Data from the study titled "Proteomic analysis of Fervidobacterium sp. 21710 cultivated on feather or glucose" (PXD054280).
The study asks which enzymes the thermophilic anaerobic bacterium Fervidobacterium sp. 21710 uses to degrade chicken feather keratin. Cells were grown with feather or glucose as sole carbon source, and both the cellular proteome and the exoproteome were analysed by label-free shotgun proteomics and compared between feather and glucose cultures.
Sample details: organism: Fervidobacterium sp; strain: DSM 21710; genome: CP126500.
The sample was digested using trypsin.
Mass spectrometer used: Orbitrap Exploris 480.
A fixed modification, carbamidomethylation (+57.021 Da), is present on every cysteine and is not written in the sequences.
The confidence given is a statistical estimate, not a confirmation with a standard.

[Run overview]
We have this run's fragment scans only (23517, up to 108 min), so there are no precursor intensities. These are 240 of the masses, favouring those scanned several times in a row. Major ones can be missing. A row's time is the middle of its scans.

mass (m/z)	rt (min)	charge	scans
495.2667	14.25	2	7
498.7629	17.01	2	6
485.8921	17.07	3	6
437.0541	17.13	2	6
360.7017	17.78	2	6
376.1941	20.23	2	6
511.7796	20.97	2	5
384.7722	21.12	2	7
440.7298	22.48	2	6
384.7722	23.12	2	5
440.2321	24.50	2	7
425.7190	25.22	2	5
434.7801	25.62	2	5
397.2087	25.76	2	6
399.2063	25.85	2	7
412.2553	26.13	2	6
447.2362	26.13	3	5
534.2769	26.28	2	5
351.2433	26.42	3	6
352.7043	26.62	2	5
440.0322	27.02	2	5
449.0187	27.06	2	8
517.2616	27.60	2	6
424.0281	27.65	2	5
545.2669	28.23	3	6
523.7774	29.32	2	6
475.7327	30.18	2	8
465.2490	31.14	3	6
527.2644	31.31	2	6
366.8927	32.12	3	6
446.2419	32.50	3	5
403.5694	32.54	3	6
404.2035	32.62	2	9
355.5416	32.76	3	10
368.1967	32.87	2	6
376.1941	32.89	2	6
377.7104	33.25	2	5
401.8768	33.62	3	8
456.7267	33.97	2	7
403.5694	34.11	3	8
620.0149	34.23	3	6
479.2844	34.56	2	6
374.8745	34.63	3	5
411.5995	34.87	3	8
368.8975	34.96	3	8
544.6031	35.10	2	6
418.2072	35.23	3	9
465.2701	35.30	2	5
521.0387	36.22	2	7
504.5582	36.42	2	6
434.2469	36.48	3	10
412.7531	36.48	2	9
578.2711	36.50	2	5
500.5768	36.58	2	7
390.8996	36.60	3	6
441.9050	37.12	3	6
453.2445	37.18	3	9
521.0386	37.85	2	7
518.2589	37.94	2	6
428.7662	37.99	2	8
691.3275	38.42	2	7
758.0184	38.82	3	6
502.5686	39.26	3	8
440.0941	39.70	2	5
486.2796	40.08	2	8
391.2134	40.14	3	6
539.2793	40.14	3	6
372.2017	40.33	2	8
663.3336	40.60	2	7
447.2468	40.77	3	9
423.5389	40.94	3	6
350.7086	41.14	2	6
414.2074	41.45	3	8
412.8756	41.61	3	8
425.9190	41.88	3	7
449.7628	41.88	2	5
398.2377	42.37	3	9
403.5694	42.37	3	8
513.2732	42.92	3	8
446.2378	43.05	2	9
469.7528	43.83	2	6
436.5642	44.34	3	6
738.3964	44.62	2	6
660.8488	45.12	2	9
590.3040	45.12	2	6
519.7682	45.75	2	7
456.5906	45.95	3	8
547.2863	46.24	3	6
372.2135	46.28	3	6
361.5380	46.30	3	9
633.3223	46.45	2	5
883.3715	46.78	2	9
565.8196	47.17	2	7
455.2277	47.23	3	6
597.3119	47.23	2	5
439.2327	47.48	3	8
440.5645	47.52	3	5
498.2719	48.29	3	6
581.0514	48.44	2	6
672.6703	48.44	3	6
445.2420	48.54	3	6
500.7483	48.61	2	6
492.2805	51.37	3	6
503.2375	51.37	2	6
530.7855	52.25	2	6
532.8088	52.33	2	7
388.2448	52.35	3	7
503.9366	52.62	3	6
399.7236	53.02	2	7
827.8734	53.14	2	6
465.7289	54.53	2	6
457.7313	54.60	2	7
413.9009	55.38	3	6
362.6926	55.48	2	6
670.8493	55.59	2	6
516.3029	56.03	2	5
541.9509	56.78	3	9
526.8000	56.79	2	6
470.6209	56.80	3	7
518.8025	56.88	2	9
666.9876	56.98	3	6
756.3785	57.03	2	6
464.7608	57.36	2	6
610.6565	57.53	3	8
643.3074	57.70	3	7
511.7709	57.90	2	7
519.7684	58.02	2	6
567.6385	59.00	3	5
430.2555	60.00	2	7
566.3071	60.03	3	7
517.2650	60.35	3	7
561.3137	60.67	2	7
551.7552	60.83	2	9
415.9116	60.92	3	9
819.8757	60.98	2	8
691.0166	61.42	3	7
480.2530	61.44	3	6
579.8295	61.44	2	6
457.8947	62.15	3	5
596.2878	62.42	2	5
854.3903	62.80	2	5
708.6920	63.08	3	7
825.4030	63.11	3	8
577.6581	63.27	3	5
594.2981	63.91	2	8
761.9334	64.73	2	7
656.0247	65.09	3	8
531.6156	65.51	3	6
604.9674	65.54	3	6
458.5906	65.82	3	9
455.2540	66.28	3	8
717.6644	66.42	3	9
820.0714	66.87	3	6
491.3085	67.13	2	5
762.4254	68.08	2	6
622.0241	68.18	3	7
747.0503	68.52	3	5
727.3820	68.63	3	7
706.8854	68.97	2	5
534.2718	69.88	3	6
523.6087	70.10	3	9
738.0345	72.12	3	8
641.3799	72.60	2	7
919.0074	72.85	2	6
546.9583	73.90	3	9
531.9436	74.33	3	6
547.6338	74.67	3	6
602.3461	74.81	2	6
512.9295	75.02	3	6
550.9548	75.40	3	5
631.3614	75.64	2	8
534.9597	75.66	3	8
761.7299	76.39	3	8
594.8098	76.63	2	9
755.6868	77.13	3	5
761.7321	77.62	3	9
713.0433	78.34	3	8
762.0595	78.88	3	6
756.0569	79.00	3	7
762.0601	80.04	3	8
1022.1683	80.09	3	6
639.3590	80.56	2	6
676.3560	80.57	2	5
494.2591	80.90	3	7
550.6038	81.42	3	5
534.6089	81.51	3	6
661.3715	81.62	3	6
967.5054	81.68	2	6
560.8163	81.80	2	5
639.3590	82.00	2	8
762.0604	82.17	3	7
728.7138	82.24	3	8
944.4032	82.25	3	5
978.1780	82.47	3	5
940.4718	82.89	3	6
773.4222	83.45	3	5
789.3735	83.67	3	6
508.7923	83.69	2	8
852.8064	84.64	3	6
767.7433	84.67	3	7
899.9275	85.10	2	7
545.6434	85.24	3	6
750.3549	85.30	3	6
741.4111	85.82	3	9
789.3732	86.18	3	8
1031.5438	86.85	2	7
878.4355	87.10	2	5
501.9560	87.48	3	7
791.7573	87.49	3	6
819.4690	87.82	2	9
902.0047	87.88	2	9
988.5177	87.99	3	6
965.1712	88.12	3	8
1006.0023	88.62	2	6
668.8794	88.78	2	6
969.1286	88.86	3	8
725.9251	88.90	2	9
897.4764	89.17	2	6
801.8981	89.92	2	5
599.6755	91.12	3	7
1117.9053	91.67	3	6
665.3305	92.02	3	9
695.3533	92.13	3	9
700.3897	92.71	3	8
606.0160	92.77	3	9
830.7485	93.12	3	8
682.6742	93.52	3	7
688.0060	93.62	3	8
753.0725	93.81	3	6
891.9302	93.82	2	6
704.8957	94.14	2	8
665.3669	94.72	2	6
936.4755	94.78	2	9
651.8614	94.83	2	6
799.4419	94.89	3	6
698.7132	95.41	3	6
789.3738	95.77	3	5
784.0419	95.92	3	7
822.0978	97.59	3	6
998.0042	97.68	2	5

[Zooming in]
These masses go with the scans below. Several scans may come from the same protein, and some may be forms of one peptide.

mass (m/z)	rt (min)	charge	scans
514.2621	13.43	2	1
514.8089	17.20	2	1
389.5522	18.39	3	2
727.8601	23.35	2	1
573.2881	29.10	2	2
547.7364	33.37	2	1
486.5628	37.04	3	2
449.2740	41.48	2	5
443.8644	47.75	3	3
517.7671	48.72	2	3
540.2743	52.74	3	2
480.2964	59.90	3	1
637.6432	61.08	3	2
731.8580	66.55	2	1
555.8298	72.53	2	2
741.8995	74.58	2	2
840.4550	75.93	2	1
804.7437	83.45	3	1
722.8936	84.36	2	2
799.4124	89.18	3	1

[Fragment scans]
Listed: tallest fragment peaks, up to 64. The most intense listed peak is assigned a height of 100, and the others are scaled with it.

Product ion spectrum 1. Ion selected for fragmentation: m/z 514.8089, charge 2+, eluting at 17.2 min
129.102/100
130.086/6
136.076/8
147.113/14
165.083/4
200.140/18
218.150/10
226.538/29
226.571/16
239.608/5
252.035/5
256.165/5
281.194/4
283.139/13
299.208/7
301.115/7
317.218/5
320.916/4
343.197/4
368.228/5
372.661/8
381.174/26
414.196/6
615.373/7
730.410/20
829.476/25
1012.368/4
Suggested sequence: AKVDGQLVAK (confidence 99%)
Fragment assignments:
- y1-18, 129.102
- y1-17, 130.086
- y1, 147.113
- b2, 200.140
- y2, 218.150
- b3-18, 281.194
- b3, 299.208
- DGQ internal, 301.115
- y3, 317.218
- KVD internal, 343.197
- DGQL internal, 414.196
- y7, 730.410
- y8, 829.476

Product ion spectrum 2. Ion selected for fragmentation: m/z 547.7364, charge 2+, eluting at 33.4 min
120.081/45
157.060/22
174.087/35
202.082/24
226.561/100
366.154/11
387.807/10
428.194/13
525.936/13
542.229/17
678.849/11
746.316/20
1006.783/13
Suggested sequence: NSFGFGGHNAS (confidence 90%)
Fragment assignments:
- imm F, 120.081
- a2, 174.087
- b2, 202.082
- GGHN internal, 366.154
- y4, 428.194
- y6, 542.229
- y8, 746.316

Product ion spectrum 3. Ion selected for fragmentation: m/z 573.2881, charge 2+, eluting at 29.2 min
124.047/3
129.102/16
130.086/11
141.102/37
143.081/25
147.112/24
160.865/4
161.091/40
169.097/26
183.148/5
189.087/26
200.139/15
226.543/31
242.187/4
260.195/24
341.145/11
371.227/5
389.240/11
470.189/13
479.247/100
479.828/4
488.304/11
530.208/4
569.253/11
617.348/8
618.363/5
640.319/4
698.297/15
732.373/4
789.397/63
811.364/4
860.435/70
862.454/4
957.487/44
Suggested sequence: STPAGDEVELK (confidence 99%)
Fragment assignments:
- y1-18, 129.102
- y1-17, 130.086
- PA-28 internal, 141.102
- y1, 147.112
- a2, 161.091
- PA internal, 169.097
- b2, 189.087
- y2-18, 242.187
- y2, 260.195
- PAGD internal, 341.145
- y3-18, 371.227
- y3, 389.240
- PAGDE internal, 470.189
- y9^2, 479.247
- y4, 488.304
- PAGDEV internal, 569.253
- y5, 617.348
- y6, 732.373
- y7, 789.397
- y8, 860.435
- y9, 957.487

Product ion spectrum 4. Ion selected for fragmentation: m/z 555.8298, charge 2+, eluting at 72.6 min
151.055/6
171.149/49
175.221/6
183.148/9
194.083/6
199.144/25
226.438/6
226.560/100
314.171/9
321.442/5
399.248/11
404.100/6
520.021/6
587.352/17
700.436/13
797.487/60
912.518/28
Suggested sequence: VVDPLVELAR (confidence 90%)
Fragment assignments:
- a2, 171.149
- b2, 199.144
- b3, 314.171
- y7^2, 399.248
- y5, 587.352
- y6, 700.436
- y7, 797.487
- y8, 912.518

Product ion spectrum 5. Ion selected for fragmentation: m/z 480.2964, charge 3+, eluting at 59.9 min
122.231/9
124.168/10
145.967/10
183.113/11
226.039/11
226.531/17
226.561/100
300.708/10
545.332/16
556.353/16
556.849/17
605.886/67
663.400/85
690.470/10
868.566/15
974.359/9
Suggested sequence: IDVSRPLITVVAR (confidence 90%)
Fragment assignments:
- y10^2, 556.353
- y10^2+i, 556.849
- y11^2, 605.886
- y12^2, 663.400
- y8, 868.566

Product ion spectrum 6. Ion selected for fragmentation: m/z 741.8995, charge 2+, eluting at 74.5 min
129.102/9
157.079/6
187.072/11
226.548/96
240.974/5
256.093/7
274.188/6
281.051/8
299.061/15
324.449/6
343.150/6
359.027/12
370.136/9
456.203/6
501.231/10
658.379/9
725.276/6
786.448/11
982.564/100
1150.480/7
Suggested sequence: DASNLPVQIAAEVR (confidence 90%)
Fragment assignments:
- b2, 187.072
- b3-18, 256.093
- y2, 274.188
- b4-18, 370.136
- b5, 501.231
- y6, 658.379
- y7, 786.448
- y9, 982.564

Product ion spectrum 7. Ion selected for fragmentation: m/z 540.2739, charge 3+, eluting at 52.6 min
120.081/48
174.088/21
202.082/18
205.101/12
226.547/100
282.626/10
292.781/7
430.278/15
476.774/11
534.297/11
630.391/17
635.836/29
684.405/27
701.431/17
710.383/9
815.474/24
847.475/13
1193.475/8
Suggested sequence: NSFGFGGHNASLVVGR (confidence 90%)
Fragment assignments:
- imm F, 120.081
- a2, 174.088
- b2, 202.082
- y4, 430.278
- y9^2, 476.774
- y6, 630.391
- y13^2, 635.836
- y7-17, 684.405
- y7, 701.431
- y8, 815.474

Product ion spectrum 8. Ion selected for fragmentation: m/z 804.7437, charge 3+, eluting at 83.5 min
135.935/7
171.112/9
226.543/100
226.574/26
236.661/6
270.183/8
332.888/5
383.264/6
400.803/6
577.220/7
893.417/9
Suggested sequence: VAVLVSSGM[Oxidation]GGFLTLAEQNEVM[Oxidation]K (confidence 60%)
Fragment assignments:
- b2, 171.112
- b3, 270.183
- b4, 383.264
- y7, 893.417

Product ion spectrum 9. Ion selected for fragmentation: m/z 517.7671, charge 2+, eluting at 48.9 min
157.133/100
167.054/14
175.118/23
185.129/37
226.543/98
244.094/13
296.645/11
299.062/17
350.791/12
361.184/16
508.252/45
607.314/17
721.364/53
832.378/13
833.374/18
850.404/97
Suggested sequence: AIENVFGER (confidence 99%)
Fragment assignments:
- a2, 157.133
- y1, 175.118
- b2, 185.129
- EN internal, 244.094
- y3, 361.184
- y4, 508.252
- y5, 607.314
- y6, 721.364
- y7-17, 833.374
- y7, 850.404

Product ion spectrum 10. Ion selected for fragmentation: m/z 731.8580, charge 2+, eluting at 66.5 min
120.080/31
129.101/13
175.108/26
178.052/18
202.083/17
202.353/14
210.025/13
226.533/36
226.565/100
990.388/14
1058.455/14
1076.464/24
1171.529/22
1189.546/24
Suggested sequence: NSFGFGGHNASLVVG (confidence 90%)
Fragment assignments:
- imm F, 120.080
- y2, 175.108
- b2, 202.083
- b11-18, 1058.455
- b11, 1076.464
- b12-18, 1171.529
- b12, 1189.546

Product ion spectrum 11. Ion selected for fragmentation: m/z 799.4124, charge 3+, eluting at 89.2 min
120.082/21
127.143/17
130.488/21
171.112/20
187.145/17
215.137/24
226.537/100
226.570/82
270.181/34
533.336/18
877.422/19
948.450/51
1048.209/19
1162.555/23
Suggested sequence: VAVLVSSGM[Oxidation]GGFLTLAEQNEVMK (confidence 60%)
Fragment assignments:
- imm F, 120.082
- b2, 171.112
- b3, 270.181
- y7, 877.422
- y8, 948.450
- y10, 1162.555

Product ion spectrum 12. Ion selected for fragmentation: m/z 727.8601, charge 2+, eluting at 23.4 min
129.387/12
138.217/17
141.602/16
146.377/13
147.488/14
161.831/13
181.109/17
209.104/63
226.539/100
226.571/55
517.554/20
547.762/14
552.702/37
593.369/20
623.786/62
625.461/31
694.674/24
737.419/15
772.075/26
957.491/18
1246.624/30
Suggested sequence: HATSTPAGDEVELK (confidence 60%)
Fragment assignments:
- a2, 181.109
- b2, 209.104
- y9, 957.491
- y12, 1246.624

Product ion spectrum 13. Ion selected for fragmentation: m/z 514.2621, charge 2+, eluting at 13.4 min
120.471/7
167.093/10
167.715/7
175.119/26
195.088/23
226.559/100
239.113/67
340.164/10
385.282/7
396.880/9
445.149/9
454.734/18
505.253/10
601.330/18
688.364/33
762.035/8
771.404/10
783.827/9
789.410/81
Suggested sequence: THTSPSIER (confidence 99%)
Fragment assignments:
- y1, 175.119
- b2, 239.113
- b3, 340.164
- y8-18^2, 454.734
- precursor-18^2, 505.253
- y5, 601.330
- y6, 688.364
- y7-18, 771.404
- y7, 789.410

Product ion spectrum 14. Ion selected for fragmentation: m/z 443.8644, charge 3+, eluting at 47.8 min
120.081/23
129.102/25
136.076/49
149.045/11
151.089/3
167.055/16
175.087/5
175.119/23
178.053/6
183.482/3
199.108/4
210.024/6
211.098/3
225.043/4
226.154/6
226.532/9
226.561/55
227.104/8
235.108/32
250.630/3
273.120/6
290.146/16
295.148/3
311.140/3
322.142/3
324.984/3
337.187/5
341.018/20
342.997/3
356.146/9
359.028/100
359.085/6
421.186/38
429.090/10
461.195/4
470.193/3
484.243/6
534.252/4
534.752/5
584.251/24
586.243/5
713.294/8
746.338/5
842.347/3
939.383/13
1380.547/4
Suggested sequence: DFKPEEYMDR (confidence 99%)
Fragment assignments:
- imm F, 120.081
- imm Y, 136.076
- y1, 175.119
- PE-28 internal, 199.108
- y3^2, 211.098
- KP internal, 226.154
- PE internal, 227.104
- a2, 235.108
- y2-17, 273.120
- y2, 290.146
- PEE internal, 356.146
- y3, 421.186
- y7-18^2, 461.195
- y7^2, 470.193
- KPEE internal, 484.243
- y8^2, 534.252
- y8^2+i, 534.752
- y4, 584.251
- y5, 713.294
- b6, 746.338
- y6, 842.347
- y7, 939.383

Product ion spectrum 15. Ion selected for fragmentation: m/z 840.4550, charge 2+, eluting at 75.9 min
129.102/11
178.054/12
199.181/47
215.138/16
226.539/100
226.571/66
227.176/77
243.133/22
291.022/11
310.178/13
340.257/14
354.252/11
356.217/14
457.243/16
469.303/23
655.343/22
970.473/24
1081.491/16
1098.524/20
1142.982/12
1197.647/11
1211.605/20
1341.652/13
Suggested sequence: LLLEIQNSNPTFYK (confidence 99%)
Fragment assignments:
- y1-18, 129.102
- a2, 199.181
- LE-28 internal, 215.138
- b2, 227.176
- LE internal, 243.133
- y2, 310.178
- b3, 340.257
- LLE internal, 356.217
- y3, 457.243
- b4, 469.303
- y5, 655.343
- y8, 970.473
- y9-17, 1081.491
- y9, 1098.524
- y10, 1211.605

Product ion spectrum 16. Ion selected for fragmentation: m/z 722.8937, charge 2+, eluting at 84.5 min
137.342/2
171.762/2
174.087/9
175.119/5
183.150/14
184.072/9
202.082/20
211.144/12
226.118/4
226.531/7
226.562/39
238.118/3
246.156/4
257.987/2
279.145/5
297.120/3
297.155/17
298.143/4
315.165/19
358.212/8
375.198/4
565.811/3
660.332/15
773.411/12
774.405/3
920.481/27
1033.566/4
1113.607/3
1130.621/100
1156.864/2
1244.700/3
Suggested sequence: NSIPIFIGIDEAR (confidence 99%)
Fragment assignments:
- a2, 174.087
- y1, 175.119
- IP-28 internal, 183.150
- b2-18, 184.072
- b2, 202.082
- IP internal, 211.144
- y2, 246.156
- b3-18, 297.155
- b3-17, 298.143
- b3, 315.165
- PIF internal, 358.212
- y3, 375.198
- y10^2, 565.811
- y6, 660.332
- y7, 773.411
- y8, 920.481
- y9, 1033.566
- y10-17, 1113.607
- y10, 1130.621

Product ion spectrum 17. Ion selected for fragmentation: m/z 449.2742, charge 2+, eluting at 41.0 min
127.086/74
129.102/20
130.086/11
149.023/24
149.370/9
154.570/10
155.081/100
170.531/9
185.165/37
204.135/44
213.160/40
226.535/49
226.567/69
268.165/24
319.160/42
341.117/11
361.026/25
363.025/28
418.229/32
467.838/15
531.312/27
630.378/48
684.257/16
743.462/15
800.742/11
Suggested sequence: GPIVIVDGK (confidence 99%)
Fragment assignments:
- a2, 127.086
- y1-18, 129.102
- y1-17, 130.086
- b2, 155.081
- IV-28 internal, 185.165
- y2, 204.135
- IV internal, 213.160
- b3, 268.165
- y3, 319.160
- y4, 418.229
- y5, 531.312
- y6, 630.378
- y7, 743.462

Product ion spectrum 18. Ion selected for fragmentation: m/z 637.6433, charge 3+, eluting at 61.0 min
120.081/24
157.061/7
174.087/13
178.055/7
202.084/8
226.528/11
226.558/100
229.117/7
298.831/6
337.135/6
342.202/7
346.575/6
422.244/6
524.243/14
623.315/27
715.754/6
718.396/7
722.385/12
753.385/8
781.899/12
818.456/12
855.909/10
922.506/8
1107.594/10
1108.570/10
Compared with scan 7, the neutral mass is about 292.11 Da heavier. Shared peaks include that scan's b2. Moved by the same mass, divided by the ion's charge: scan 7's y4 to 722.385 (y6 here), y6 to 922.506 (y8 here), y8 to 1107.594 (y10 here), y13^2 to 781.899 (y15^2 here).
Suggested sequence: NSFGFGGHNASLVVGRYE (confidence 90%)
Fragment assignments:
- imm F, 120.081
- a2, 174.087
- b2, 202.084
- y4, 524.243
- y5, 623.315
- y6, 722.385
- y14^2, 753.385
- y15^2, 781.899
- y7-17, 818.456
- y8, 922.506
- y10, 1107.594

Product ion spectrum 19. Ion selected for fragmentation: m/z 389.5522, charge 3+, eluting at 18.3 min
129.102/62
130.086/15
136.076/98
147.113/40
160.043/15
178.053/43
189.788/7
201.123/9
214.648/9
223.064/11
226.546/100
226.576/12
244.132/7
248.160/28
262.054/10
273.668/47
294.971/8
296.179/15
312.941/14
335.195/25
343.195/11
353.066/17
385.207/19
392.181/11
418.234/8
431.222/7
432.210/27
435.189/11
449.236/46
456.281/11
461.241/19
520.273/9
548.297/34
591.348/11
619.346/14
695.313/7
Suggested sequence: VKDIYVNSTK (confidence 99%)
Fragment assignments:
- y1-18, 129.102
- y1-17, 130.086
- imm Y, 136.076
- y1, 147.113
- y2, 248.160
- y3, 335.195
- b3, 343.195
- DIY internal, 392.181
- y4-18, 431.222
- y4-17, 432.210
- y4, 449.236
- b4, 456.281
- y8-18^2, 461.241
- KDIY internal, 520.273
- a5, 591.348
- b5, 619.346

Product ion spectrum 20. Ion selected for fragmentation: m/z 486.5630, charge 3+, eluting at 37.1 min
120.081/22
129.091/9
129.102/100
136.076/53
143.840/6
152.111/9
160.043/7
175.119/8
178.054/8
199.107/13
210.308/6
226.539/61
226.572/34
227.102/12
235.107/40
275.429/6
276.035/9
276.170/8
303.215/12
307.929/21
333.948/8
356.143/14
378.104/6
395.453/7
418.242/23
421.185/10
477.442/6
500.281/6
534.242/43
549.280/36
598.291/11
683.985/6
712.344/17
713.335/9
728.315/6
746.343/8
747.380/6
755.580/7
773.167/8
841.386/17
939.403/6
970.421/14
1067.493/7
Against scan 14, this peptide measures about 128.10 Da heavier. Recurring here: that scan's b6. Shifted by that mass: scan 14's y1 to 303.215 (y2 here), y2 to 418.242 (y3 here), y3 to 549.280 (y4 here), y4 to 712.344 (y5 here), y5 to 841.386 (y6 here).
Suggested sequence: DFKPEEYMDRK (confidence 99%)
Fragment assignments:
- imm F, 120.081
- y1-18, 129.102
- imm Y, 136.076
- y2^2, 152.111
- PE-28 internal, 199.107
- PE internal, 227.102
- a2, 235.107
- FK internal, 276.170
- y2, 303.215
- PEE internal, 356.143
- y3, 418.242
- y8^2, 534.242
- y4, 549.280
- y9^2, 598.291
- y5, 712.344
- b6-18, 728.315
- b6, 746.343
- y6, 841.386
- y7, 970.421
- y8, 1067.493

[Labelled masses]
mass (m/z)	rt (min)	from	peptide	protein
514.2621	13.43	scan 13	THTSPSIER	Ornithine aminomutase (A0A172T425)
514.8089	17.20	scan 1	AKVDGQLVAK	3-hydroxyacyl-[acyl-carrier-protein] dehydratase (A0A7V4FHT5)
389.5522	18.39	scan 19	VKDIYVNSTK	fabF
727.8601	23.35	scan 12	HATSTPAGDEVELK (uncertain)	fabF, if the peptide is right
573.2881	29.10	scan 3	STPAGDEVELK	fabF
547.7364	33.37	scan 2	NSFGFGGHNAS	fabF
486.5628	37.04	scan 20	DFKPEEYMDRK	fabF
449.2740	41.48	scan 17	GPIVIVDGK	3-hydroxyacyl-[acyl-carrier-protein] dehydratase (A0A7V4FHT5)
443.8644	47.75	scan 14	DFKPEEYMDR	fabF
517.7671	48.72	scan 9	AIENVFGER	fabF
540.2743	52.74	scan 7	NSFGFGGHNASLVVGR	fabF
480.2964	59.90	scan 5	IDVSRPLITVVAR	Glycosyl transferase family 1 (A0A172T2R4)
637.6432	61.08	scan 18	NSFGFGGHNASLVVGRYE	fabF
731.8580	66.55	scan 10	NSFGFGGHNASLVVG	fabF
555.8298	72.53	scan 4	VVDPLVELAR	Ornithine aminomutase (A0A172T425)
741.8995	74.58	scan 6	DASNLPVQIAAEVR	fabF
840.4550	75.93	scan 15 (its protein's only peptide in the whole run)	LLLEIQNSNPTFYK	Peptidyl-prolyl cis-trans isomerase (A0A832IM13) (rests on one peptide)
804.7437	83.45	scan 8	VAVLVSSGM[Oxidation]GGFLTLAEQNEVM[Oxidation]K (uncertain)	fabF, if the peptide is right
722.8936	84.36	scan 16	NSIPIFIGIDEAR	3-hydroxyacyl-[acyl-carrier-protein] dehydratase (A0A7V4FHT5)
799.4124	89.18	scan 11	VAVLVSSGM[Oxidation]GGFLTLAEQNEVMK (uncertain)	fabF, if the peptide is right

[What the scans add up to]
- Scans 1, 16 and 17: 3 peptides of 3-hydroxyacyl-[acyl-carrier-protein] dehydratase (ENU12_08150, A0A7V4FHT5, Fervidobacterium pennivorans). These scans cover residues 92-104 and 126-144 of its 174 residues.
- Scans 2, 3, 6, 7, 9, 10, 14, 18, 19 and 20: 10 peptides of 3-oxoacyl-[acyl-carrier-protein] synthase 2 (fabF, A0A7C4RXG9, Fervidobacterium pennivorans). These scans cover residues 46-70, 310-339 and 399-416 of its 416 residues. Scans 8, 11 and 12 may belong here too.
- Scans 4 and 13: 2 peptides of Ornithine aminomutase (ENT72_03995, A0A172T425, Fervidobacterium pennivorans). These scans cover residues 34-52 of its 124 residues.